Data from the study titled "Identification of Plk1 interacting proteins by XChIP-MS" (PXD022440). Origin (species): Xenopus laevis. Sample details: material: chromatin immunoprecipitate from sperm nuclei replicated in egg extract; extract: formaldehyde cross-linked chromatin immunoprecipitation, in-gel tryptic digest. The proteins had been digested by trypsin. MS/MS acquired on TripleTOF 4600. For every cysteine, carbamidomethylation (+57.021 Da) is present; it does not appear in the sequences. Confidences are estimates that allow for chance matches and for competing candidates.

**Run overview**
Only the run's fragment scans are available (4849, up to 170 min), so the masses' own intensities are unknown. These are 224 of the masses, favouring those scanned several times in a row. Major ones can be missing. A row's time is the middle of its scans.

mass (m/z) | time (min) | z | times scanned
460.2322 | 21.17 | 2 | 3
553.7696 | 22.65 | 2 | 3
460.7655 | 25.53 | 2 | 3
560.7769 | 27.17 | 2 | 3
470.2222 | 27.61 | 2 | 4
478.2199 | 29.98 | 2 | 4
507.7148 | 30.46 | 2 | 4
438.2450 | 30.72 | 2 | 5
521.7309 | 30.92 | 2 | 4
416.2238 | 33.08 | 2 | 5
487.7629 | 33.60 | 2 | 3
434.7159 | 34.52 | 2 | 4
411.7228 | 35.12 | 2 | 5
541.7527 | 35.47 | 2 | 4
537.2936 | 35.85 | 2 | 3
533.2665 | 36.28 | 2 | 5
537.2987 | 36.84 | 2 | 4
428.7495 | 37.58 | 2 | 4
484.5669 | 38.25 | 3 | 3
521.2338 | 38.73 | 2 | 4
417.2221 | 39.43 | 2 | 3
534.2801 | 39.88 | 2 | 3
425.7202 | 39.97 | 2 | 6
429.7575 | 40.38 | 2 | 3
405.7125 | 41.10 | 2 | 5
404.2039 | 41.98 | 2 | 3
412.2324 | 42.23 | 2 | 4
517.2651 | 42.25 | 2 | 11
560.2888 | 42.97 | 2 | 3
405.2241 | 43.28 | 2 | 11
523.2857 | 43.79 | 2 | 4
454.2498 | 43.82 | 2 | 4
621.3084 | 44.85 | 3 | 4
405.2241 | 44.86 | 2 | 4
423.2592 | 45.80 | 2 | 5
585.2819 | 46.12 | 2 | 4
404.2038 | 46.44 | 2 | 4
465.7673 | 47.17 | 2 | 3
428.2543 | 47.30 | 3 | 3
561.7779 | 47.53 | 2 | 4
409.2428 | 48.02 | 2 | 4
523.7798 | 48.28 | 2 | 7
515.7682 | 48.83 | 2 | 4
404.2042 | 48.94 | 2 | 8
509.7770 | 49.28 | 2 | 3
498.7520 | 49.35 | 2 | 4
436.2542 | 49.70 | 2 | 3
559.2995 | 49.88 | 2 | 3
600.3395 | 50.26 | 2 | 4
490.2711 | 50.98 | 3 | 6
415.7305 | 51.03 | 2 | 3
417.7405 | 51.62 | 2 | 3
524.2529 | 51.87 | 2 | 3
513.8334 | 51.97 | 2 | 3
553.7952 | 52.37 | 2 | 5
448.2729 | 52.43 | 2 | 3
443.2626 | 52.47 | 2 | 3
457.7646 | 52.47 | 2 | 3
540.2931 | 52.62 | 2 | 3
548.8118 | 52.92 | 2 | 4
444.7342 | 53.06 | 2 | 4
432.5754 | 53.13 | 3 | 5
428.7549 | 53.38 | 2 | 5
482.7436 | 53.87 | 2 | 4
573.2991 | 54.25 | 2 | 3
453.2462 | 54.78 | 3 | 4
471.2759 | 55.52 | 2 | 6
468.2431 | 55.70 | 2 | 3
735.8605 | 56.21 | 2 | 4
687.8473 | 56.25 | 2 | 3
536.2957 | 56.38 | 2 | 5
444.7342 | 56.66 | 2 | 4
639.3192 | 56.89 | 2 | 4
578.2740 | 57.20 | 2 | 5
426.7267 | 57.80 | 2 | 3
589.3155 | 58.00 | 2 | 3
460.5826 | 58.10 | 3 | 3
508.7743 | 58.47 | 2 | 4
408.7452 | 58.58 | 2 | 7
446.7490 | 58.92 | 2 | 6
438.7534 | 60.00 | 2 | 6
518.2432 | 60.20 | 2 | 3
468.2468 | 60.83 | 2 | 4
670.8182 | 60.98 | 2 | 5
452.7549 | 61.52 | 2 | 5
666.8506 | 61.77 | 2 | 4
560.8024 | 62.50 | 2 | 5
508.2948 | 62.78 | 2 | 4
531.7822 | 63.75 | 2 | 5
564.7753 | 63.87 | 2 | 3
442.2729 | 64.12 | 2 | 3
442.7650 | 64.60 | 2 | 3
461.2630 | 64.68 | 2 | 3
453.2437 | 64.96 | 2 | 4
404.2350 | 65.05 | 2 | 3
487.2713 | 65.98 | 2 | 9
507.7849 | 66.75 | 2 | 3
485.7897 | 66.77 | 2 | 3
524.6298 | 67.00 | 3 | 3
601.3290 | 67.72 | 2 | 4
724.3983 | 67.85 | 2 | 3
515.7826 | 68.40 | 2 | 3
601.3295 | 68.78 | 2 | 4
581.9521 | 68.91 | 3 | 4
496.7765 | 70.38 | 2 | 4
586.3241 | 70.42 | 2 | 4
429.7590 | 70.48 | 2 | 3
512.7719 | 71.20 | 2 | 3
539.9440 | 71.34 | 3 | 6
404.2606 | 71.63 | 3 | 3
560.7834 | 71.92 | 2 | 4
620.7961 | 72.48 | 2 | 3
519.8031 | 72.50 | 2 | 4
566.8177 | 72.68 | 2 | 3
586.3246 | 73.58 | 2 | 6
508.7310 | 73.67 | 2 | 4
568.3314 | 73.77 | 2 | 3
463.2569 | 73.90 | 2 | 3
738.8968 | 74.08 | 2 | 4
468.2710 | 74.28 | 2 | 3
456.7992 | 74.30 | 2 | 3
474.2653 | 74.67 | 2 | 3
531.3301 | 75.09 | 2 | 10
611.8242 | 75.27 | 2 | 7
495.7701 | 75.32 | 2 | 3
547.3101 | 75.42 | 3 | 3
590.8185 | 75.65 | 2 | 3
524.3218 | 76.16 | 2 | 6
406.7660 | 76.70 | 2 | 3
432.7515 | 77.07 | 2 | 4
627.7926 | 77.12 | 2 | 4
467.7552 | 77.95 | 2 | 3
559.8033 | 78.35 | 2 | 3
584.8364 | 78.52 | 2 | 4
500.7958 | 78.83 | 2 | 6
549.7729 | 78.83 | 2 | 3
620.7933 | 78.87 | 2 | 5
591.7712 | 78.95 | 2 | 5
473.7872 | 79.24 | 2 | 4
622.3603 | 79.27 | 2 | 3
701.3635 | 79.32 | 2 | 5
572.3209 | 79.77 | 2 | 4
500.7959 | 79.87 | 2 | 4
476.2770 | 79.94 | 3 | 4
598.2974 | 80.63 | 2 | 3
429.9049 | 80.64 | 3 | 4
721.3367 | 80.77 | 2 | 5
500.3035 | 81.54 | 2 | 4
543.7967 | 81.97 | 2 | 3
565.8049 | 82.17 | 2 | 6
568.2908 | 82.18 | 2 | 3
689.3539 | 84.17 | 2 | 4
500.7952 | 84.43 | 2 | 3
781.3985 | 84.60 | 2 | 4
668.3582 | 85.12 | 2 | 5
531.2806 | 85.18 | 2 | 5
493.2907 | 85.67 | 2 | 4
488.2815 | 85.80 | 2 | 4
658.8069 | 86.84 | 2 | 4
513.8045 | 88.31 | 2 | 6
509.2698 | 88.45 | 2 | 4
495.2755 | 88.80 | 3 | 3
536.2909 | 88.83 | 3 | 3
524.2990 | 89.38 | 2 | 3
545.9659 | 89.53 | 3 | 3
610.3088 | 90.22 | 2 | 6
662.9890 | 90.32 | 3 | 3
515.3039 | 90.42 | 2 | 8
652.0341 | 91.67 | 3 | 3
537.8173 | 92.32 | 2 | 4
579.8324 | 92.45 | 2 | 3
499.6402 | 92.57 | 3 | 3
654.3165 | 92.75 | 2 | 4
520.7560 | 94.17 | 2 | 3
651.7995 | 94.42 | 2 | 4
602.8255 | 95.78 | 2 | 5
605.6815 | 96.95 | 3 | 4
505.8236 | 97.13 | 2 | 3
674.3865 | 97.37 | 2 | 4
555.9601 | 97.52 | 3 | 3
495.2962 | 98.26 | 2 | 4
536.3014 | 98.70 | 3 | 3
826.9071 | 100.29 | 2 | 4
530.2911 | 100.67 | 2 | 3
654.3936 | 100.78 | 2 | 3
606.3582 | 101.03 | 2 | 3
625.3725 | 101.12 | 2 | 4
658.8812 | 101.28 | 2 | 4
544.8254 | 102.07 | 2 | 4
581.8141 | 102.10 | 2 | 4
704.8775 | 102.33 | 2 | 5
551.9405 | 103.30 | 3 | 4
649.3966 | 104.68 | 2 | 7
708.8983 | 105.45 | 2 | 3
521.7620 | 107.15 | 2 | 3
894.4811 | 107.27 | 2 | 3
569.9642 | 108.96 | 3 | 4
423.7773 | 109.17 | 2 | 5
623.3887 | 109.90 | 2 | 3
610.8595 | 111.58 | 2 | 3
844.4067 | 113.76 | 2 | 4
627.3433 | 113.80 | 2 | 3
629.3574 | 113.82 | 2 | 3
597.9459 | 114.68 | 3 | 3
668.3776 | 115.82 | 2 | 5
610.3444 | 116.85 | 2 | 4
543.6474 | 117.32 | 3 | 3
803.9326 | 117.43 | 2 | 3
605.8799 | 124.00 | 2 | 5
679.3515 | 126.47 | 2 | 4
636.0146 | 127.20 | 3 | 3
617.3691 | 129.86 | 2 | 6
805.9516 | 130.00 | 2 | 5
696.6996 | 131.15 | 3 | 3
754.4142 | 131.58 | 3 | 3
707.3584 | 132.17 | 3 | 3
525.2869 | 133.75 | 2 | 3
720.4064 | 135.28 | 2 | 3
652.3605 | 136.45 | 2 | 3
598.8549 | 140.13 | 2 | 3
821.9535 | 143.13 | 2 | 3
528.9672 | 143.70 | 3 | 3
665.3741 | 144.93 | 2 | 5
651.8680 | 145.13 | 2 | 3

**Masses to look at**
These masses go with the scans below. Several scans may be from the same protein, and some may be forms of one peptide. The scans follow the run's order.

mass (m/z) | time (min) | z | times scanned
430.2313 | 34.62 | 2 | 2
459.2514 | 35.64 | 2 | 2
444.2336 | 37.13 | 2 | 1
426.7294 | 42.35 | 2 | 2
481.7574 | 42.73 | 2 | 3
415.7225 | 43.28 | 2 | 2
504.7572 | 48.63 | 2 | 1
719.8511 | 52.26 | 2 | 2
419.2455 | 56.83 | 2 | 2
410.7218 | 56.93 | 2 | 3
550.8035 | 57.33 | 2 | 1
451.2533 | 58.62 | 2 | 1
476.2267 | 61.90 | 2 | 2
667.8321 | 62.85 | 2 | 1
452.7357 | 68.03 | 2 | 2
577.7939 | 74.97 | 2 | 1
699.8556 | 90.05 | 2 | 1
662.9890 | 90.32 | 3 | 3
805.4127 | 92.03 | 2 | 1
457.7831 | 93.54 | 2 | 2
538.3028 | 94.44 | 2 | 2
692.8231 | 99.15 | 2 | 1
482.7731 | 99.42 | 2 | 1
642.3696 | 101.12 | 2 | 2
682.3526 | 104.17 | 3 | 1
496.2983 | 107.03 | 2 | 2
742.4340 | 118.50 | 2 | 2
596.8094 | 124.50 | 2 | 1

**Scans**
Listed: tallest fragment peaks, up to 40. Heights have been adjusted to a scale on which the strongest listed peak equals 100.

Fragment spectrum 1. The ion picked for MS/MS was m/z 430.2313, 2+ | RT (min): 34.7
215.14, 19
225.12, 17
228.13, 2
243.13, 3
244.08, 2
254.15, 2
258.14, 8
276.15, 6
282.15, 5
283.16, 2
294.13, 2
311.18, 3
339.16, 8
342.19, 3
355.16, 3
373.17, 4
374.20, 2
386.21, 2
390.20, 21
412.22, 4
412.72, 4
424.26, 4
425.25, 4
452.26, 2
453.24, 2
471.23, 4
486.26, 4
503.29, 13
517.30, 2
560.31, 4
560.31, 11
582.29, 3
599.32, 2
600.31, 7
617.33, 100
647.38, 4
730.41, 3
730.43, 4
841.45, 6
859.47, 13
Top hit: ELGGLNEK, 98%
From: Translocator protein (tspo.L, Q8AVD5)
Assignments:
215.14, 19 a2
225.12, 17 b2-H2O
228.13, 2 ?
243.13, 3 b2
244.08, 2 ?
254.15, 2 ?
258.14, 8 y2-H2O
276.15, 6 y2
282.15, 5 b3-H2O
283.16, 2 ?
294.13, 2 ?
311.18, 3 ?
339.16, 8 b4-H2O
342.19, 3 ?
355.16, 3 ?
373.17, 4 y3-NH3
374.20, 2 ?
386.21, 2 ?
390.20, 21 y3
412.22, 4 ?
412.72, 4 ?
424.26, 4 ?
425.25, 4 ?
452.26, 2 b5-H2O
453.24, 2 ?
471.23, 4 ?
486.26, 4 y4-NH3
503.29, 13 y4
517.30, 2 ?
560.31, 4 y5
560.31, 11 ?
582.29, 3 ?
599.32, 2 y6-H2O
600.31, 7 ?
617.33, 100 y6
647.38, 4 ?
730.41, 3 y7
730.43, 4 ?
841.45, 6 ?
859.47, 13 ?

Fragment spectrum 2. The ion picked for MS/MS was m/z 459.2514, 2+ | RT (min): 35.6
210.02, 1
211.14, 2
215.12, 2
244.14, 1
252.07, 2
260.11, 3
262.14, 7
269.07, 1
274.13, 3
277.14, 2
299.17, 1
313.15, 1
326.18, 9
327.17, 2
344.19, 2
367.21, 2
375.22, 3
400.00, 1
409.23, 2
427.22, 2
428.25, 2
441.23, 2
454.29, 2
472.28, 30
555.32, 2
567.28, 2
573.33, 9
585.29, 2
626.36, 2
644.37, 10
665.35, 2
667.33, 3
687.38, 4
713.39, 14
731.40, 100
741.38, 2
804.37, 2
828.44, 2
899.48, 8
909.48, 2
Top hit: SVSATPLDK, 99%
From: Borealin-2 (cdca9, Q4V7H8)
Assignments:
210.02, 1 ?
211.14, 2 ?
215.12, 2 ?
244.14, 1 ?
252.07, 2 ?
260.11, 3 ?
262.14, 7 y2
269.07, 1 ?
274.13, 3 ?
277.14, 2 ?
299.17, 1 ?
313.15, 1 ?
326.18, 9 ?
327.17, 2 b4-H2O
344.19, 2 ?
367.21, 2 ?
375.22, 3 y3
400.00, 1 ?
409.23, 2 ?
427.22, 2 ?
428.25, 2 ?
441.23, 2 ?
454.29, 2 ?
472.28, 30 y4
555.32, 2 y5-H2O
567.28, 2 ?
573.33, 9 y5
585.29, 2 ?
626.36, 2 y6-H2O
644.37, 10 y6
665.35, 2 ?
667.33, 3 ?
687.38, 4 ?
713.39, 14 y7-H2O
731.40, 100 y7
741.38, 2 ?
804.37, 2 ?
828.44, 2 ?
899.48, 8 ?
909.48, 2 ?

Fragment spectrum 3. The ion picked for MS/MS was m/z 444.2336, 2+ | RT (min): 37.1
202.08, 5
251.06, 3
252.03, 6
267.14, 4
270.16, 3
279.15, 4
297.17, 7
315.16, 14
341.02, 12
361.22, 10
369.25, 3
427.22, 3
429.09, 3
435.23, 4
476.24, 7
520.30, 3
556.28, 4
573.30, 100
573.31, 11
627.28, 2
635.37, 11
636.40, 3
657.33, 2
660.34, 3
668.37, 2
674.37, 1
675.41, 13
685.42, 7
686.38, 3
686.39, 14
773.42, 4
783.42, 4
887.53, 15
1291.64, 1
Top hit: NSLPDSVR, 99%
From: Eukaryotic translation initiation factor 6 (eif6, Q6GR45)
Assignments:
202.08, 5 b2
251.06, 3 ?
252.03, 6 ?
267.14, 4 ?
270.16, 3 ?
279.15, 4 ?
297.17, 7 ?
315.16, 14 b3
341.02, 12 ?
361.22, 10 y3
369.25, 3 ?
427.22, 3 ?
429.09, 3 ?
435.23, 4 p-H2O++
476.24, 7 y4
520.30, 3 ?
556.28, 4 y5-NH3
573.30, 100 y5
573.31, 11 ?
627.28, 2 ?
635.37, 11 ?
636.40, 3 ?
657.33, 2 ?
660.34, 3 ?
668.37, 2 y6-H2O
674.37, 1 ?
675.41, 13 ?
685.42, 7 ?
686.38, 3 y6
686.39, 14 ?
773.42, 4 y7
783.42, 4 ?
887.53, 15 ?
1291.64, 1 ?

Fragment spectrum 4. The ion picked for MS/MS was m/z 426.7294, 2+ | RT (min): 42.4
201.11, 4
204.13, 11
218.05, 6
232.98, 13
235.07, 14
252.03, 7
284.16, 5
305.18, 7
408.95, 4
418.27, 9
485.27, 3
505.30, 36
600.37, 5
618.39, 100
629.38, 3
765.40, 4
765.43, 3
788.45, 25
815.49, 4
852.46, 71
Top hit: SM(ox)LSLTGK, 99%
From: Borealin-2 (cdca9, Q4V7H8)
Assignments:
201.11, 4 ?
204.13, 11 ?
218.05, 6 ?
232.98, 13 ?
235.07, 14 b2
252.03, 7 ?
284.16, 5 ?
305.18, 7 y3
408.95, 4 ?
418.27, 9 y4
485.27, 3 ?
505.30, 36 y5
600.37, 5 y6-H2O
618.39, 100 y6
629.38, 3 ?
765.40, 4 ?
765.43, 3 y7
788.45, 25 ?
815.49, 4 ?
852.46, 71 p

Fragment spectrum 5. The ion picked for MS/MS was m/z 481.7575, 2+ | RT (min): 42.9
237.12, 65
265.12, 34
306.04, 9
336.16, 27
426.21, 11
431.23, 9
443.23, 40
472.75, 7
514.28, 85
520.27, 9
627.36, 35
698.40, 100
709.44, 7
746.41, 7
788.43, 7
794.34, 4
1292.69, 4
Top hit: TYALAGPNR, 99%
From: NADH dehydrogenase [ubiquinone] 1 alpha subcomplex subunit 9, mitochondrial (MGC64316, Q7ZXA7)
Assignments:
237.12, 65 a2
265.12, 34 b2
306.04, 9 ?
336.16, 27 b3
426.21, 11 y4-NH3
431.23, 9 y8++
443.23, 40 y4
472.75, 7 p-H2O++
514.28, 85 y5
520.27, 9 b5
627.36, 35 y6
698.40, 100 y7
709.44, 7 ?
746.41, 7 ?
788.43, 7 ?
794.34, 4 ?
1292.69, 4 ?

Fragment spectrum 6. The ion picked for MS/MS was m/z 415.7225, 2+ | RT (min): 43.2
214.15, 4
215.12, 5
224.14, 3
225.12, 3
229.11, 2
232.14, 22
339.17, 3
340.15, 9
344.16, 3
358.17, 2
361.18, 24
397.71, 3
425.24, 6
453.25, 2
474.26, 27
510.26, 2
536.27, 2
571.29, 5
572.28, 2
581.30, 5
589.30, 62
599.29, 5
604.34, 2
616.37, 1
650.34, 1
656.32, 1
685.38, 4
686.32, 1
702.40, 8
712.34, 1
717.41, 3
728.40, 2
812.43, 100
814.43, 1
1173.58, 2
Top hit: QLDLEGR, 99%
From: Large ribosomal subunit protein uL29m (XELAEV_18027556mg, A0A974CYC5)
Assignments:
214.15, 4 a2
215.12, 5 ?
224.14, 3 b2-H2O
225.12, 3 b2-NH3
229.11, 2 ?
232.14, 22 y2
339.17, 3 b3-H2O
340.15, 9 b3-NH3
344.16, 3 y3-NH3
358.17, 2 ?
361.18, 24 y3
397.71, 3 ?
425.24, 6 ?
453.25, 2 ?
474.26, 27 y4
510.26, 2 ?
536.27, 2 ?
571.29, 5 y5-H2O
572.28, 2 y5-NH3
581.30, 5 b5-H2O
589.30, 62 y5
599.29, 5 ?
604.34, 2 ?
616.37, 1 ?
650.34, 1 ?
656.32, 1 b6
685.38, 4 ?
686.32, 1 ?
702.40, 8 ?
712.34, 1 ?
717.41, 3 ?
728.40, 2 ?
812.43, 100 ?
814.43, 1 ?
1173.58, 2 ?

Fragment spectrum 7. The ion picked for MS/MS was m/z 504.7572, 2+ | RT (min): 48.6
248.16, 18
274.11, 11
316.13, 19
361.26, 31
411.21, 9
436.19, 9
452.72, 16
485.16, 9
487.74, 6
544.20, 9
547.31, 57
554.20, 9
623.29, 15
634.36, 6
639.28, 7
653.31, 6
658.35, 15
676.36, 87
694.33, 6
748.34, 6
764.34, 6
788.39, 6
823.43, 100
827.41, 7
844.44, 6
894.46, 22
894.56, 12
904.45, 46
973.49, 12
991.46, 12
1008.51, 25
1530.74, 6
Top hit: NAFEGEITK, 99%
From: Protein disulfide-isomerase (P4hb, Q7ZTJ5)
Assignments:
248.16, 18 y2
274.11, 11 ?
316.13, 19 b3-NH3
361.26, 31 ?
411.21, 9 ?
436.19, 9 ?
452.72, 16 ?
485.16, 9 ?
487.74, 6 ?
544.20, 9 ?
547.31, 57 y5
554.20, 9 ?
623.29, 15 ?
634.36, 6 ?
639.28, 7 ?
653.31, 6 ?
658.35, 15 y6-H2O
676.36, 87 y6
694.33, 6 ?
748.34, 6 ?
764.34, 6 ?
788.39, 6 ?
823.43, 100 y7
827.41, 7 ?
844.44, 6 ?
894.46, 22 y8
894.56, 12 ?
904.45, 46 ?
973.49, 12 ?
991.46, 12 ?
1008.51, 25 p
1530.74, 6 ?

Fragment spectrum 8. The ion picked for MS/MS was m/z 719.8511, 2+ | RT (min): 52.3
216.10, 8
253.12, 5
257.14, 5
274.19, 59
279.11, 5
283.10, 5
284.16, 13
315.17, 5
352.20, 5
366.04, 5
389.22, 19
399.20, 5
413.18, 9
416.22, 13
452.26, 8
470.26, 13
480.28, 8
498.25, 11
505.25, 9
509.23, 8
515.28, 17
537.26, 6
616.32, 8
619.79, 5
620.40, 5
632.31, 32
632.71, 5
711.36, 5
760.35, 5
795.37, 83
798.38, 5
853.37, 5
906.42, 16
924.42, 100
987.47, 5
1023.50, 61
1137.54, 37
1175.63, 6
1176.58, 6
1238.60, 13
Top hit: VTTNVEYQDDVR, 99%
From: Borealin-2 (cdca9, Q4V7H8)
Assignments:
216.10, 8 internal TN
253.12, 5 ?
257.14, 5 ?
274.19, 59 y2
279.11, 5 ?
283.10, 5 ?
284.16, 13 b3-H2O
315.17, 5 internal TNV
352.20, 5 ?
366.04, 5 ?
389.22, 19 y3
399.20, 5 ?
413.18, 9 ?
416.22, 13 b4
452.26, 8 ?
470.26, 13 ?
480.28, 8 ?
498.25, 11 b5-NH3
505.25, 9 ?
509.23, 8 ?
515.28, 17 b5
537.26, 6 ?
616.32, 8 ?
619.79, 5 y10++
620.40, 5 ?
632.31, 32 y5
632.71, 5 ?
711.36, 5 ?
760.35, 5 ?
795.37, 83 y6
798.38, 5 ?
853.37, 5 ?
906.42, 16 ?
924.42, 100 y7
987.47, 5 ?
1023.50, 61 y8
1137.54, 37 y9
1175.63, 6 ?
1176.58, 6 ?
1238.60, 13 y10

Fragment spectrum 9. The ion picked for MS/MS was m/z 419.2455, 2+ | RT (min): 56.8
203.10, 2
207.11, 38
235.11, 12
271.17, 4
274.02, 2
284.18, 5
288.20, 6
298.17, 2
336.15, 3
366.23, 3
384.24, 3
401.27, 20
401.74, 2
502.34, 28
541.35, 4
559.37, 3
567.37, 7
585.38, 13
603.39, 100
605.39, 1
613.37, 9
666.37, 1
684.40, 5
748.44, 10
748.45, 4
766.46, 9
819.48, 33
Top hit: AYTTLIR, 95%
From: Choline/carnitine acyltransferase domain-containing protein (XELAEV_18042446mg, A0A974C451)
Assignments:
203.10, 2 ?
207.11, 38 a2
235.11, 12 b2
271.17, 4 y2-NH3
274.02, 2 ?
284.18, 5 ?
288.20, 6 y2
298.17, 2 ?
336.15, 3 b3
366.23, 3 ?
384.24, 3 ?
401.27, 20 ?
401.74, 2 ?
502.34, 28 y4
541.35, 4 ?
559.37, 3 ?
567.37, 7 ?
585.38, 13 y5-H2O
603.39, 100 y5
605.39, 1 ?
613.37, 9 ?
666.37, 1 ?
684.40, 5 ?
748.44, 10 y6-H2O
748.45, 4 ?
766.46, 9 y6
819.48, 33 ?

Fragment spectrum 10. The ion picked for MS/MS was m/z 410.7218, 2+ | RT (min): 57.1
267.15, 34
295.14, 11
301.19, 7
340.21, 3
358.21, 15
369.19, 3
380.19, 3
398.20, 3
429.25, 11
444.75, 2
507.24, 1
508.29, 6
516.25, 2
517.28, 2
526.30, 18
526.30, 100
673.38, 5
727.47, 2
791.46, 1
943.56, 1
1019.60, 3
Top hit: FFPAGPGK, 99%
From: Protein disulfide-isomerase (P4hb, Q7ZTJ5)
Assignments:
267.15, 34 a2
295.14, 11 b2
301.19, 7 y3
340.21, 3 ?
358.21, 15 y4
369.19, 3 ?
380.19, 3 ?
398.20, 3 ?
429.25, 11 y5
444.75, 2 ?
507.24, 1 ?
508.29, 6 ?
516.25, 2 ?
517.28, 2 ?
526.30, 18 y6
526.30, 100 ?
673.38, 5 y7
727.47, 2 ?
791.46, 1 ?
943.56, 1 ?
1019.60, 3 ?

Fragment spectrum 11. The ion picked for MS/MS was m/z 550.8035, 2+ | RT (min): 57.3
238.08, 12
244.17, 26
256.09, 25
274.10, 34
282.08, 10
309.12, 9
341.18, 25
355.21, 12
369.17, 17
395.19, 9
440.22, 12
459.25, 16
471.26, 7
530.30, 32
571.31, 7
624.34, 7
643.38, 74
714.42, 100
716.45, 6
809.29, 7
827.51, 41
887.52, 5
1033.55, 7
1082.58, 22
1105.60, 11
Top hit: DGTIAIASQPK, 99%
From: Succinyl-CoA:3-ketoacid-coenzyme A transferase (oxct1.L, Q6PCE5)
Assignments:
238.08, 12 ?
244.17, 26 y2
256.09, 25 b3-H2O
274.10, 34 b3
282.08, 10 ?
309.12, 9 ?
341.18, 25 ?
355.21, 12 y3-NH3
369.17, 17 b4-H2O
395.19, 9 ?
440.22, 12 b5-H2O
459.25, 16 y4
471.26, 7 ?
530.30, 32 y5
571.31, 7 b6
624.34, 7 b7-H2O
643.38, 74 y6
714.42, 100 y7
716.45, 6 ?
809.29, 7 ?
827.51, 41 y8
887.52, 5 ?
1033.55, 7 ?
1082.58, 22 ?
1105.60, 11 ?

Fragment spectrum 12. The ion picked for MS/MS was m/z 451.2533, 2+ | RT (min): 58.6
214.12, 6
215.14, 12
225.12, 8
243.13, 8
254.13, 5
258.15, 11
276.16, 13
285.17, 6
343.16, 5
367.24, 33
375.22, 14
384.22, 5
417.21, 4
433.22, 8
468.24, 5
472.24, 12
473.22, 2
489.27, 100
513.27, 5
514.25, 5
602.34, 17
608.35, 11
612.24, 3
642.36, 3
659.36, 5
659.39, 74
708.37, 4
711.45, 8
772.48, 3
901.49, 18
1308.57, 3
Top hit: ELGINVEK, 99%
From: Small ribosomal subunit protein uS10m (XELAEV_18041327mg, A0A974C395)
Assignments:
214.12, 6 internal NV
215.14, 12 a2
225.12, 8 b2-H2O
243.13, 8 b2
254.13, 5 ?
258.15, 11 y2-H2O
276.16, 13 y2
285.17, 6 ?
343.16, 5 internal NVE
367.24, 33 ?
375.22, 14 y3
384.22, 5 internal GINV
417.21, 4 ?
433.22, 8 ?
468.24, 5 ?
472.24, 12 y4-NH3
473.22, 2 ?
489.27, 100 y4
513.27, 5 ?
514.25, 5 ?
602.34, 17 y5
608.35, 11 ?
612.24, 3 ?
642.36, 3 ?
659.36, 5 y6
659.39, 74 ?
708.37, 4 ?
711.45, 8 ?
772.48, 3 ?
901.49, 18 p
1308.57, 3 ?

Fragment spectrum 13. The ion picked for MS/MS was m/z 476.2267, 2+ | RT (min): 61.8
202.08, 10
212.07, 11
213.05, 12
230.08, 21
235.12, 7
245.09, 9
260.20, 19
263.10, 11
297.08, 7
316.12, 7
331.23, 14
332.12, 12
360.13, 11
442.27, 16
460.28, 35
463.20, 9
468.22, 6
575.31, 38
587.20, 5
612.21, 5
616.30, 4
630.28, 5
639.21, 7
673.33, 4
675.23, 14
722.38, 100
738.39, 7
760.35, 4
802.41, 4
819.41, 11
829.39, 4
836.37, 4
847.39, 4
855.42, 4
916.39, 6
Top hit: DNFDEALK, 99%
From: Protein disulfide-isomerase (P4hb, Q7ZTJ5)
Assignments:
202.08, 10 a2
212.07, 11 b2-H2O
213.05, 12 b2-NH3
230.08, 21 b2
235.12, 7 ?
245.09, 9 ?
260.20, 19 y2
263.10, 11 internal FD
297.08, 7 ?
316.12, 7 internal DEA
331.23, 14 y3
332.12, 12 ?
360.13, 11 b3-NH3
442.27, 16 y4-H2O
460.28, 35 y4
463.20, 9 ?
468.22, 6 ?
575.31, 38 y5
587.20, 5 ?
612.21, 5 ?
616.30, 4 ?
630.28, 5 ?
639.21, 7 ?
673.33, 4 ?
675.23, 14 b6-NH3
722.38, 100 y6
738.39, 7 ?
760.35, 4 ?
802.41, 4 ?
819.41, 11 y7-NH3
829.39, 4 ?
836.37, 4 ?
847.39, 4 ?
855.42, 4 ?
916.39, 6 ?

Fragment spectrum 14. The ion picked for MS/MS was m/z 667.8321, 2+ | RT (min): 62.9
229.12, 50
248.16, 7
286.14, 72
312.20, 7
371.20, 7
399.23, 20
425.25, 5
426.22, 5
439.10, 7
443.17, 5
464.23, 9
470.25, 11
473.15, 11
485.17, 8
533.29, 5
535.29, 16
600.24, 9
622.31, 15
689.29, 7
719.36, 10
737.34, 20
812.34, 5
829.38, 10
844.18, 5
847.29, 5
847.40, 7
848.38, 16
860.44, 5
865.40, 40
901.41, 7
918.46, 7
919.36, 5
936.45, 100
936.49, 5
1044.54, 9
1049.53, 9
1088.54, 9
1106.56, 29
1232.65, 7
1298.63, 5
Top hit: DLGLAQDSATDTK, 99%
From: 3-hydroxyisobutyrate dehydrogenase (XELAEV_18031001mg, A0A974HFC4)
Assignments:
229.12, 50 b2
248.16, 7 y2
286.14, 72 b3
312.20, 7 ?
371.20, 7 ?
399.23, 20 b4
425.25, 5 ?
426.22, 5 ?
439.10, 7 ?
443.17, 5 ?
464.23, 9 y4
470.25, 11 ?
473.15, 11 ?
485.17, 8 ?
533.29, 5 ?
535.29, 16 ?
600.24, 9 ?
622.31, 15 y6
689.29, 7 ?
719.36, 10 ?
737.34, 20 y7
812.34, 5 ?
829.38, 10 ?
844.18, 5 ?
847.29, 5 ?
847.40, 7 y8-H2O
848.38, 16 y8-NH3
860.44, 5 ?
865.40, 40 y8
901.41, 7 ?
918.46, 7 ?
919.36, 5 ?
936.45, 100 y9
936.49, 5 ?
1044.54, 9 ?
1049.53, 9 y10
1088.54, 9 y11-H2O
1106.56, 29 ?
1232.65, 7 ?
1298.63, 5 ?

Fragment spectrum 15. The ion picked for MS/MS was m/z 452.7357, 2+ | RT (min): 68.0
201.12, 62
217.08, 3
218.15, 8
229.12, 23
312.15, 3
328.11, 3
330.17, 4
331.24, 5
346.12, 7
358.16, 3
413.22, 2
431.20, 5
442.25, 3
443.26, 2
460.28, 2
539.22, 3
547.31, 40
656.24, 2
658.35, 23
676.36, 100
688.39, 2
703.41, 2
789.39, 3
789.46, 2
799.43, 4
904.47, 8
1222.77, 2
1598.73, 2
Top hit: DLESELAK, 95%
From: Protein disulfide-isomerase (P4hb, Q7ZTJ5)
Assignments:
201.12, 62 a2
217.08, 3 ?
218.15, 8 y2
229.12, 23 b2
312.15, 3 ?
328.11, 3 ?
330.17, 4 ?
331.24, 5 ?
346.12, 7 internal ESE
358.16, 3 b3
413.22, 2 ?
431.20, 5 ?
442.25, 3 ?
443.26, 2 ?
460.28, 2 y4
539.22, 3 ?
547.31, 40 y5
656.24, 2 ?
658.35, 23 y6-H2O
676.36, 100 y6
688.39, 2 ?
703.41, 2 ?
789.39, 3 ?
789.46, 2 ?
799.43, 4 ?
904.47, 8 p
1222.77, 2 ?
1598.73, 2 ?

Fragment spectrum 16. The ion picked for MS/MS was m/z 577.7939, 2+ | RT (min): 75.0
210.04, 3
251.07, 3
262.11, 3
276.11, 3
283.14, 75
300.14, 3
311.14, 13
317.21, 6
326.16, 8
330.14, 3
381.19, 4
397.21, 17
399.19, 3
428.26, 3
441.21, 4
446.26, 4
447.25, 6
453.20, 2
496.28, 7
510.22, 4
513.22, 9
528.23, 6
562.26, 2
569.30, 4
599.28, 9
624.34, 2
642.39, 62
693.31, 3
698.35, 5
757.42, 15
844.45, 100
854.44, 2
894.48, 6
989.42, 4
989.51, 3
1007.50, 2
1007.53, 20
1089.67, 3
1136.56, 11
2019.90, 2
Top hit: FYSDPVEAVK, 99%
From: Succinyl-CoA:3-ketoacid-coenzyme A transferase (oxct1.L, Q6PCE5)
Assignments:
210.04, 3 ?
251.07, 3 ?
262.11, 3 ?
276.11, 3 ?
283.14, 75 a2
300.14, 3 ?
311.14, 13 b2
317.21, 6 y3
326.16, 8 ?
330.14, 3 ?
381.19, 4 ?
397.21, 17 internal PVEA
399.19, 3 ?
428.26, 3 y4-H2O
441.21, 4 ?
446.26, 4 y4
447.25, 6 ?
453.20, 2 ?
496.28, 7 ?
510.22, 4 ?
513.22, 9 ?
528.23, 6 ?
562.26, 2 ?
569.30, 4 ?
599.28, 9 ?
624.34, 2 ?
642.39, 62 y6
693.31, 3 ?
698.35, 5 ?
757.42, 15 y7
844.45, 100 y8
854.44, 2 ?
894.48, 6 ?
989.42, 4 ?
989.51, 3 y9-H2O
1007.50, 2 y9
1007.53, 20 ?
1089.67, 3 ?
1136.56, 11 ?
2019.90, 2 ?

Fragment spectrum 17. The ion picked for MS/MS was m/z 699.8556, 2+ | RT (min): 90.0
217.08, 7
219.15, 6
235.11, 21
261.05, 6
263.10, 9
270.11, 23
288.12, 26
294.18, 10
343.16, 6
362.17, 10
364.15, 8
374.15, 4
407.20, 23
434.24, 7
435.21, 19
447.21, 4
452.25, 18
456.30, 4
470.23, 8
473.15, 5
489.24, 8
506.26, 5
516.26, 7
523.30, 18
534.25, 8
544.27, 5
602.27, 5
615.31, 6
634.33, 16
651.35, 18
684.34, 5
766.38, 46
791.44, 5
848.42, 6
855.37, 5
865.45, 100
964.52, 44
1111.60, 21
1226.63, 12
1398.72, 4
Top hit: ATDFVVDQAGTFK, 99%
From: Isocitrate dehydrogenase [NADP] (XELAEV_18018326mg, A0A974DD96)
Assignments:
217.08, 7 internal TD
219.15, 6 ?
235.11, 21 internal DF-CO
261.05, 6 ?
263.10, 9 internal DF
270.11, 23 b3-H2O
288.12, 26 b3
294.18, 10 y2
343.16, 6 internal VDQ
362.17, 10 internal DFV
364.15, 8 internal TDF
374.15, 4 ?
407.20, 23 ?
434.24, 7 y4-H2O
435.21, 19 ?
447.21, 4 ?
452.25, 18 y4
456.30, 4 ?
470.23, 8 ?
473.15, 5 ?
489.24, 8 ?
506.26, 5 y5-NH3
516.26, 7 ?
523.30, 18 y5
534.25, 8 b5
544.27, 5 ?
602.27, 5 ?
615.31, 6 b6-H2O
634.33, 16 y6-NH3
651.35, 18 y6
684.34, 5 ?
766.38, 46 y7
791.44, 5 ?
848.42, 6 y8-NH3
855.37, 5 ?
865.45, 100 y8
964.52, 44 y9
1111.60, 21 y10
1226.63, 12 y11
1398.72, 4 ?

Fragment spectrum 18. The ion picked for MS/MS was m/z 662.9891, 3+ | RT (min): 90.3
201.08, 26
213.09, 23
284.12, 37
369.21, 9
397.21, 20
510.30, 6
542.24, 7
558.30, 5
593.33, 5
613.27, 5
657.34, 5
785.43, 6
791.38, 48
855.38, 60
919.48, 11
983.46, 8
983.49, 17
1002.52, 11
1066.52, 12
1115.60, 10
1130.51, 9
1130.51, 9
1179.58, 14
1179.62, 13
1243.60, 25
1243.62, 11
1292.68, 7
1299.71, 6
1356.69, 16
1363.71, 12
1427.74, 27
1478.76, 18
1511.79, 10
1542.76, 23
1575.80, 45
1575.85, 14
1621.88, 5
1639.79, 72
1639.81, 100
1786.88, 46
Top hit: EAFPDAIIM(ox)KPSEM(ox)YGR, 90%
From: NADH dehydrogenase [ubiquinone] 1 alpha subcomplex subunit 9, mitochondrial (MGC64316, Q7ZXA7)
Assignments:
201.08, 26 b2
213.09, 23 ?
284.12, 37 internal PDA
369.21, 9 ?
397.21, 20 internal PDAI
510.30, 6 ?
542.24, 7 y4
558.30, 5 ?
593.33, 5 ?
613.27, 5 b6-H2O
657.34, 5 ?
785.43, 6 ?
791.38, 48 y7-CH4SO
855.38, 60 y7
919.48, 11 ?
983.46, 8 y8
983.49, 17 ?
1002.52, 11 ?
1066.52, 12 ?
1115.60, 10 ?
1130.51, 9 y9
1130.51, 9 ?
1179.58, 14 ?
1179.62, 13 ?
1243.60, 25 y10
1243.62, 11 ?
1292.68, 7 y11-CH4SO
1299.71, 6 ?
1356.69, 16 y11
1363.71, 12 y12-CH4SO
1427.74, 27 y12
1478.76, 18 ?
1511.79, 10 ?
1542.76, 23 y13
1575.80, 45 y14-CH4SO
1575.85, 14 ?
1621.88, 5 ?
1639.79, 72 y14
1639.81, 100 ?
1786.88, 46 y15

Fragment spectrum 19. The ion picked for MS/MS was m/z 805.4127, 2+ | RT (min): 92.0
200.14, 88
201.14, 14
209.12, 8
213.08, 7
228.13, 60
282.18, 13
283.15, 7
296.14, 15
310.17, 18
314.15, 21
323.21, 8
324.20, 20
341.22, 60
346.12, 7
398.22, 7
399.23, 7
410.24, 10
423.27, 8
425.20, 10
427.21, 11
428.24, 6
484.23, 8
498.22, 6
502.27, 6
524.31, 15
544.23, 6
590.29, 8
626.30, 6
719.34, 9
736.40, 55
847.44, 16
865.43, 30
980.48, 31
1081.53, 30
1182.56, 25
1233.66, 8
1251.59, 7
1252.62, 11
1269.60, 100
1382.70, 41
Top hit: NLISTTDEPDTLYK, 99%
From: Small ribosomal subunit protein uS10m (XELAEV_18041327mg, A0A974C395)
Assignments:
200.14, 88 a2
201.14, 14 ?
209.12, 8 ?
213.08, 7 ?
228.13, 60 b2
282.18, 13 ?
283.15, 7 ?
296.14, 15 ?
310.17, 18 ?
314.15, 21 ?
323.21, 8 b3-H2O
324.20, 20 b3-NH3
341.22, 60 b3
346.12, 7 internal TDE
398.22, 7 ?
399.23, 7 ?
410.24, 10 b4-H2O
423.27, 8 y3
425.20, 10 ?
427.21, 11 ?
428.24, 6 b4
484.23, 8 ?
498.22, 6 ?
502.27, 6 ?
524.31, 15 y4
544.23, 6 ?
590.29, 8 internal PDTLY
626.30, 6 y11-H2O++
719.34, 9 ?
736.40, 55 y6
847.44, 16 y7-H2O
865.43, 30 y7
980.48, 31 ?
1081.53, 30 ?
1182.56, 25 y10
1233.66, 8 ?
1251.59, 7 y11-H2O
1252.62, 11 ?
1269.60, 100 y11
1382.70, 41 ?

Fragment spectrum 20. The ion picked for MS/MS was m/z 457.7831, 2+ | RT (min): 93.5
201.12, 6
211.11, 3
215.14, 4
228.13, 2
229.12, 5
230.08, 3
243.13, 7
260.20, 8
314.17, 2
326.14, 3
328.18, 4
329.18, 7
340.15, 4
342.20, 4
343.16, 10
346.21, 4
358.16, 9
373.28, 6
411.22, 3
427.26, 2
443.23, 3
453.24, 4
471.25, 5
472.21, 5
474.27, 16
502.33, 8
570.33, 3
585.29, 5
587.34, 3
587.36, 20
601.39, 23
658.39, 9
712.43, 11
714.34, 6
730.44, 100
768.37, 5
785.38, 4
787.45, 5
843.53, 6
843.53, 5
Top hit: ALEVELLK, 99%
From: Borealin-2 (cdca9, Q4V7H8)
Assignments:
201.12, 6 ?
211.11, 3 ?
215.14, 4 internal LE-CO
228.13, 2 ?
229.12, 5 ?
230.08, 3 ?
243.13, 7 internal LE
260.20, 8 y2
314.17, 2 b3
326.14, 3 ?
328.18, 4 ?
329.18, 7 ?
340.15, 4 internal EVE-H2O
342.20, 4 internal LEV
343.16, 10 ?
346.21, 4 ?
358.16, 9 internal EVE
373.28, 6 y3
411.22, 3 ?
427.26, 2 ?
443.23, 3 ?
453.24, 4 ?
471.25, 5 internal LEVE
472.21, 5 ?
474.27, 16 ?
502.33, 8 y4
570.33, 3 ?
585.29, 5 ?
587.34, 3 ?
587.36, 20 ?
601.39, 23 y5
658.39, 9 ?
712.43, 11 y6-H2O
714.34, 6 ?
730.44, 100 y6
768.37, 5 ?
785.38, 4 ?
787.45, 5 ?
843.53, 6 y7
843.53, 5 ?

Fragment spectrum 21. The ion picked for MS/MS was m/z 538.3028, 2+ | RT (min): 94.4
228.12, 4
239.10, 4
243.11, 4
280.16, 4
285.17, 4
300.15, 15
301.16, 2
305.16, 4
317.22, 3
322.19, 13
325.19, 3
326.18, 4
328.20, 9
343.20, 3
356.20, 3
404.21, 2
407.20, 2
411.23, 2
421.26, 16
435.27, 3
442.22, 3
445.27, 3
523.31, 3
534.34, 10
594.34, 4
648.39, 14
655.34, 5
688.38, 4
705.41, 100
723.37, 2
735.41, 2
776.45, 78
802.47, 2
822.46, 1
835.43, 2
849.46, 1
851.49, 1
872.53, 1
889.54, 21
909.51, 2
Top hit: ADLAGNIVFR, 99%
From: Succinyl-CoA:3-ketoacid-coenzyme A transferase (oxct1.L, Q6PCE5)
Assignments:
228.12, 4 ?
239.10, 4 ?
243.11, 4 internal AGN
280.16, 4 ?
285.17, 4 ?
300.15, 15 b3
301.16, 2 ?
305.16, 4 y2-NH3
317.22, 3 ?
322.19, 13 y2
325.19, 3 ?
326.18, 4 ?
328.20, 9 ?
343.20, 3 ?
356.20, 3 internal LAGN
404.21, 2 ?
407.20, 2 ?
411.23, 2 ?
421.26, 16 y3
435.27, 3 ?
442.22, 3 ?
445.27, 3 y8++
523.31, 3 ?
534.34, 10 y4
594.34, 4 ?
648.39, 14 y5
655.34, 5 b7
688.38, 4 y6-NH3
705.41, 100 y6
723.37, 2 ?
735.41, 2 ?
776.45, 78 y7
802.47, 2 ?
822.46, 1 ?
835.43, 2 ?
849.46, 1 ?
851.49, 1 ?
872.53, 1 ?
889.54, 21 ?
909.51, 2 ?

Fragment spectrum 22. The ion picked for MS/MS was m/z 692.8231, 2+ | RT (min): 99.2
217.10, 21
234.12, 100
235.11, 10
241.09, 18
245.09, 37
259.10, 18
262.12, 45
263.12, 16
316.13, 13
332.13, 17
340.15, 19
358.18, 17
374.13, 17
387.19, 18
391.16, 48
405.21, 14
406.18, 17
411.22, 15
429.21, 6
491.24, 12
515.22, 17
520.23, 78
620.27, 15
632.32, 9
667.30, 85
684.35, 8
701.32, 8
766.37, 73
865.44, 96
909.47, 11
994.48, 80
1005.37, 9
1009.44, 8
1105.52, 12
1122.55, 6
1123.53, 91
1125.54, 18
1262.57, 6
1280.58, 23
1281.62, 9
Top hit: NFEEVVFDEEK, 99%
From: Protein disulfide-isomerase (P4hb, Q7ZTJ5)
Assignments:
217.10, 21 ?
234.12, 100 a2
235.11, 10 ?
241.09, 18 ?
245.09, 37 b2-NH3
259.10, 18 ?
262.12, 45 b2
263.12, 16 ?
316.13, 13 ?
332.13, 17 ?
340.15, 19 ?
358.18, 17 ?
374.13, 17 b3-NH3
387.19, 18 y3-H2O
391.16, 48 b3
405.21, 14 y3
406.18, 17 ?
411.22, 15 ?
429.21, 6 ?
491.24, 12 ?
515.22, 17 ?
520.23, 78 y4
620.27, 15 ?
632.32, 9 ?
667.30, 85 y5
684.35, 8 ?
701.32, 8 b6-NH3
766.37, 73 y6
865.44, 96 y7
909.47, 11 ?
994.48, 80 y8
1005.37, 9 ?
1009.44, 8 ?
1105.52, 12 y9-H2O
1122.55, 6 ?
1123.53, 91 y9
1125.54, 18 ?
1262.57, 6 ?
1280.58, 23 ?
1281.62, 9 ?

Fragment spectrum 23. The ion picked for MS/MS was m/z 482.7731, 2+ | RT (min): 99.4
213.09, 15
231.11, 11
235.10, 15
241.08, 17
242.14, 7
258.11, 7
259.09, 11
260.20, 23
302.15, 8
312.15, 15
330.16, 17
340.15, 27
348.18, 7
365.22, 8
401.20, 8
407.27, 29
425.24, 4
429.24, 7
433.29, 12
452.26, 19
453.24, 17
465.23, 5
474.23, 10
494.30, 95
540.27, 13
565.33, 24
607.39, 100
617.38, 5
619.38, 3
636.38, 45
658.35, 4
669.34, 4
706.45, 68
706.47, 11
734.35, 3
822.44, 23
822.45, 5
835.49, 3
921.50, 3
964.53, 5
Top hit: EEVLSFIK, 99%
From: Protein disulfide-isomerase (P4hb, Q7ZTJ5)
Assignments:
213.09, 15 ?
231.11, 11 ?
235.10, 15 ?
241.08, 17 b2-H2O
242.14, 7 ?
258.11, 7 ?
259.09, 11 b2
260.20, 23 y2
302.15, 8 ?
312.15, 15 ?
330.16, 17 a3
340.15, 27 b3-H2O
348.18, 7 ?
365.22, 8 ?
401.20, 8 ?
407.27, 29 y3
425.24, 4 ?
429.24, 7 internal EVLS
433.29, 12 ?
452.26, 19 ?
453.24, 17 b4-H2O
465.23, 5 ?
474.23, 10 ?
494.30, 95 y4
540.27, 13 b5-H2O
565.33, 24 ?
607.39, 100 y5
617.38, 5 ?
619.38, 3 ?
636.38, 45 ?
658.35, 4 ?
669.34, 4 ?
706.45, 68 y6
706.47, 11 ?
734.35, 3 ?
822.44, 23 ?
822.45, 5 ?
835.49, 3 y7
921.50, 3 ?
964.53, 5 ?

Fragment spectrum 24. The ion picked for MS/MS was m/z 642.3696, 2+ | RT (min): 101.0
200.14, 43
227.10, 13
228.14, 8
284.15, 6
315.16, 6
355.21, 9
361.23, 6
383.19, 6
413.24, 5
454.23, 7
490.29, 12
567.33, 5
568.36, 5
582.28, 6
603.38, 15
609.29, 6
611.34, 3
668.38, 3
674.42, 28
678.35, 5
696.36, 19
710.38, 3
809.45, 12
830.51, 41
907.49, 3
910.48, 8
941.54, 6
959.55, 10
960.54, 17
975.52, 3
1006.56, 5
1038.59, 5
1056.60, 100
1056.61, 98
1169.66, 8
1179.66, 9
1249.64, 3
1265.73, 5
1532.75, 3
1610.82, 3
Top hit: NLPEGVALEITK, 99%
From: Small ribosomal subunit protein uS10m (XELAEV_18041327mg, A0A974C395)
Assignments:
200.14, 43 a2
227.10, 13 ?
228.14, 8 b2
284.15, 6 ?
315.16, 6 ?
355.21, 9 ?
361.23, 6 ?
383.19, 6 internal PEGV
413.24, 5 internal VALE
454.23, 7 b4
490.29, 12 y4
567.33, 5 ?
568.36, 5 ?
582.28, 6 ?
603.38, 15 y5
609.29, 6 ?
611.34, 3 ?
668.38, 3 ?
674.42, 28 y6
678.35, 5 ?
696.36, 19 ?
710.38, 3 ?
809.45, 12 ?
830.51, 41 y8
907.49, 3 ?
910.48, 8 ?
941.54, 6 y9-H2O
959.55, 10 y9
960.54, 17 ?
975.52, 3 ?
1006.56, 5 ?
1038.59, 5 y10-H2O
1056.60, 100 y10
1056.61, 98 ?
1169.66, 8 y11
1179.66, 9 ?
1249.64, 3 ?
1265.73, 5 ?
1532.75, 3 ?
1610.82, 3 ?

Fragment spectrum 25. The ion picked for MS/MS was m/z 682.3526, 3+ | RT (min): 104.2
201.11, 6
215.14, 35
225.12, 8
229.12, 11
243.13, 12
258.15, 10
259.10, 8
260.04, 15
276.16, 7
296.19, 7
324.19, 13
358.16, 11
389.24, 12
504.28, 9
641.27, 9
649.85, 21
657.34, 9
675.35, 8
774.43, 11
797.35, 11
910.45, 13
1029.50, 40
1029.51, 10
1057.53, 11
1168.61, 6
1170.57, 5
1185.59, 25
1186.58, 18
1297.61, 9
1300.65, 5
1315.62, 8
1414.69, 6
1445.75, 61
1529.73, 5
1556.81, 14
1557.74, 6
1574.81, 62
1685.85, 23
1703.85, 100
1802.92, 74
Top hit: ELVEEFLRPGGQGEDLEK, 90%
From: Choline/carnitine acyltransferase domain-containing protein (XELAEV_18042446mg, A0A974C451)
Assignments:
201.11, 6 ?
215.14, 35 a2
225.12, 8 b2-H2O
229.12, 11 internal VE
243.13, 12 b2
258.15, 10 y2-H2O
259.10, 8 internal EE
260.04, 15 ?
276.16, 7 y2
296.19, 7 ?
324.19, 13 b3-H2O
358.16, 11 internal VEE
389.24, 12 y3
504.28, 9 y4
641.27, 9 ?
649.85, 21 y12++
657.34, 9 ?
675.35, 8 ?
774.43, 11 ?
797.35, 11 ?
910.45, 13 ?
1029.50, 40 y10
1029.51, 10 ?
1057.53, 11 ?
1168.61, 6 ?
1170.57, 5 ?
1185.59, 25 y11
1186.58, 18 ?
1297.61, 9 ?
1300.65, 5 ?
1315.62, 8 ?
1414.69, 6 ?
1445.75, 61 y13
1529.73, 5 ?
1556.81, 14 y14-H2O
1557.74, 6 y14-NH3
1574.81, 62 y14
1685.85, 23 y15-H2O
1703.85, 100 y15
1802.92, 74 y16

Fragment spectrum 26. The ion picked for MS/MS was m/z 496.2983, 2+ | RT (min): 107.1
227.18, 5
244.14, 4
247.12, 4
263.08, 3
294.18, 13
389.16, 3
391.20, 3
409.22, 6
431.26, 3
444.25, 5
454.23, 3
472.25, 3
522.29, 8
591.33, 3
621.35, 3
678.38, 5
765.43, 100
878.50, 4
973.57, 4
Top hit: LISGVLDFK, 99%
From: Choline/carnitine acyltransferase domain-containing protein (XELAEV_18042446mg, A0A974C451)
Assignments:
227.18, 5 b2
244.14, 4 ?
247.12, 4 ?
263.08, 3 ?
294.18, 13 y2
389.16, 3 ?
391.20, 3 y3-H2O
409.22, 6 y3
431.26, 3 ?
444.25, 5 ?
454.23, 3 ?
472.25, 3 ?
522.29, 8 y4
591.33, 3 ?
621.35, 3 ?
678.38, 5 y6
765.43, 100 y7
878.50, 4 y8
973.57, 4 ?

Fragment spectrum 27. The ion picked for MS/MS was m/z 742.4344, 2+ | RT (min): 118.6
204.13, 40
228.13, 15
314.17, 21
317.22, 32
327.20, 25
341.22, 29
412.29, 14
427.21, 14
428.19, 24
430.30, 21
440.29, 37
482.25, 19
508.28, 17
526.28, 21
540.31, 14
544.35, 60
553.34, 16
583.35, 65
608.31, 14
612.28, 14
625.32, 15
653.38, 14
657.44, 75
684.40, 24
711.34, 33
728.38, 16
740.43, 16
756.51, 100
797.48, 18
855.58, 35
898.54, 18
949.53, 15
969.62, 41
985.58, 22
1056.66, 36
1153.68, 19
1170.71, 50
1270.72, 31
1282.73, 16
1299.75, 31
Top hit: ALENSNVVINLIGK, 99%
From: NADH dehydrogenase [ubiquinone] 1 alpha subcomplex subunit 9, mitochondrial (MGC64316, Q7ZXA7)
Assignments:
204.13, 40 y2
228.13, 15 internal IN
314.17, 21 b3
317.22, 32 y3
327.20, 25 ?
341.22, 29 internal INL
412.29, 14 ?
427.21, 14 ?
428.19, 24 ?
430.30, 21 y4
440.29, 37 internal VINL
482.25, 19 ?
508.28, 17 ?
526.28, 21 ?
540.31, 14 ?
544.35, 60 y5
553.34, 16 ?
583.35, 65 ?
608.31, 14 ?
612.28, 14 b6-NH3
625.32, 15 ?
653.38, 14 ?
657.44, 75 y6
684.40, 24 ?
711.34, 33 b7-NH3
728.38, 16 ?
740.43, 16 ?
756.51, 100 y7
797.48, 18 ?
855.58, 35 y8
898.54, 18 ?
949.53, 15 ?
969.62, 41 y9
985.58, 22 ?
1056.66, 36 y10
1153.68, 19 y11-NH3
1170.71, 50 y11
1270.72, 31 ?
1282.73, 16 y12-NH3
1299.75, 31 y12

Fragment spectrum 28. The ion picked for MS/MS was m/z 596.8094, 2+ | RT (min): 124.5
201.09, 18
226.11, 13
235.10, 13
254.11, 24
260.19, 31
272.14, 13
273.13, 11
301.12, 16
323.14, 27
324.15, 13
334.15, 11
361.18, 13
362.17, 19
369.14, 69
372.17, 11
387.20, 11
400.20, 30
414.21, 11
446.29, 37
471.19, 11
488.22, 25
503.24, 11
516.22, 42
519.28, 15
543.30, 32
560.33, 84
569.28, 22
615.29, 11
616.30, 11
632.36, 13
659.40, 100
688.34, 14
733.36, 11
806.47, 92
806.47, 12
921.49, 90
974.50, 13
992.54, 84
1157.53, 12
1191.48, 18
Top hit: EAADFVNWLK, 99%
From: Protein disulfide-isomerase (P4hb, Q7ZTJ5)
Assignments:
201.09, 18 b2
226.11, 13 ?
235.10, 13 ?
254.11, 24 ?
260.19, 31 ?
272.14, 13 ?
273.13, 11 ?
301.12, 16 ?
323.14, 27 ?
324.15, 13 ?
334.15, 11 internal ADF
361.18, 13 ?
362.17, 19 ?
369.14, 69 b4-H2O
372.17, 11 ?
387.20, 11 ?
400.20, 30 internal VNW
414.21, 11 ?
446.29, 37 y3
471.19, 11 ?
488.22, 25 ?
503.24, 11 ?
516.22, 42 b5-H2O
519.28, 15 ?
543.30, 32 y4-NH3
560.33, 84 y4
569.28, 22 ?
615.29, 11 b6-H2O
616.30, 11 ?
632.36, 13 ?
659.40, 100 y5
688.34, 14 ?
733.36, 11 ?
806.47, 92 y6
806.47, 12 ?
921.49, 90 y7
974.50, 13 ?
992.54, 84 y8
1157.53, 12 ?
1191.48, 18 ?

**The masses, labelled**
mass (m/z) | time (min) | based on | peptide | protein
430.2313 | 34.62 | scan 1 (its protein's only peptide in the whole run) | ELGGLNEK | tspo.L (rests on one peptide)
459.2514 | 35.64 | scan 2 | SVSATPLDK | cdca9
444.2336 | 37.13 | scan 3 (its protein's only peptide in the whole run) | NSLPDSVR | eif6 (rests on one peptide)
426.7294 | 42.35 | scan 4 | SM(ox)LSLTGK | cdca9
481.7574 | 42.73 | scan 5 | TYALAGPNR | NADH dehydrogenase [ubiquinone] 1 alpha subcomplex subunit 9, mitochondrial (Q7ZXA7)
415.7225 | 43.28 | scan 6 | QLDLEGR | Large ribosomal subunit protein uL29m (A0A974CYC5)
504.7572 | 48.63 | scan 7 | NAFEGEITK | P4hb
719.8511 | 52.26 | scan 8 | VTTNVEYQDDVR | cdca9
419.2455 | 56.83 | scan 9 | AYTTLIR | Choline/carnitine acyltransferase domain-containing protein (A0A974C451)
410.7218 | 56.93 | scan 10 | FFPAGPGK | P4hb
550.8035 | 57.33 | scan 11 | DGTIAIASQPK | oxct1.L
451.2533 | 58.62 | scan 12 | ELGINVEK | Small ribosomal subunit protein uS10m (A0A974C395)
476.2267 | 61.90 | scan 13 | DNFDEALK | P4hb
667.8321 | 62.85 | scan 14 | DLGLAQDSATDTK | 3-hydroxyisobutyrate dehydrogenase (A0A974HFC4)
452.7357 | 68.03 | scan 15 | DLESELAK | P4hb
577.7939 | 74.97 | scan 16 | FYSDPVEAVK | oxct1.L
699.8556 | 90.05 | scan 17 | ATDFVVDQAGTFK | Isocitrate dehydrogenase [NADP] (A0A974DD96)
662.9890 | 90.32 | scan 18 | EAFPDAIIM(ox)KPSEM(ox)YGR | NADH dehydrogenase [ubiquinone] 1 alpha subcomplex subunit 9, mitochondrial (Q7ZXA7)
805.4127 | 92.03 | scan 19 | NLISTTDEPDTLYK | Small ribosomal subunit protein uS10m (A0A974C395)
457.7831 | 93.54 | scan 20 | ALEVELLK | cdca9
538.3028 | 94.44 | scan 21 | ADLAGNIVFR | oxct1.L
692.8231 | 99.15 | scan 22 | NFEEVVFDEEK | P4hb
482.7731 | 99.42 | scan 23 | EEVLSFIK | P4hb
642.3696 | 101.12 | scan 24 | NLPEGVALEITK | Small ribosomal subunit protein uS10m (A0A974C395)
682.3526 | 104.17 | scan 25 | ELVEEFLRPGGQGEDLEK | Choline/carnitine acyltransferase domain-containing protein (A0A974C451)
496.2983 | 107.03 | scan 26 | LISGVLDFK | Choline/carnitine acyltransferase domain-containing protein (A0A974C451)
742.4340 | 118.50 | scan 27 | ALENSNVVINLIGK | NADH dehydrogenase [ubiquinone] 1 alpha subcomplex subunit 9, mitochondrial (Q7ZXA7)
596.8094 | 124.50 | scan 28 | EAADFVNWLK | P4hb

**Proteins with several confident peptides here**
- Scans 2, 4, 8 and 20: 4 peptides of Borealin-2 (cdca9, Q4V7H8). These scans cover residues 71-78, 131-142, 163-170 and 181-189 of its 296 residues.
- Scans 5, 18 and 27: 3 peptides of NADH dehydrogenase [ubiquinone] 1 alpha subcomplex subunit 9, mitochondrial (MGC64316, Q7ZXA7). These scans cover residues 122-135, 196-212 and 265-273 of its 380 residues.
- Scans 7, 10, 13, 15, 22, 23 and 28: 7 peptides of Protein disulfide-isomerase (P4hb, Q7ZTJ5). These scans cover residues 43-50, 132-141, 174-181, 225-241, 387-397 and 456-463 of its 517 residues.
- Scans 9, 25 and 26: 3 peptides of Choline/carnitine acyltransferase domain-containing protein (XELAEV_18042446mg, A0A974C451). These scans cover residues 63-80, 137-145 and 257-263 of its 624 residues.
- Scans 11, 16 and 21: 3 peptides of Succinyl-CoA:3-ketoacid-coenzyme A transferase (oxct1.L, Q6PCE5). These scans cover residues 52-61, 187-197 and 225-234 of its 530 residues.
- Scans 12, 19 and 24: 3 peptides of Small ribosomal subunit protein uS10m (XELAEV_18041327mg, A0A974C395). These scans cover residues 64-77, 104-111 and 167-178 of its 205 residues.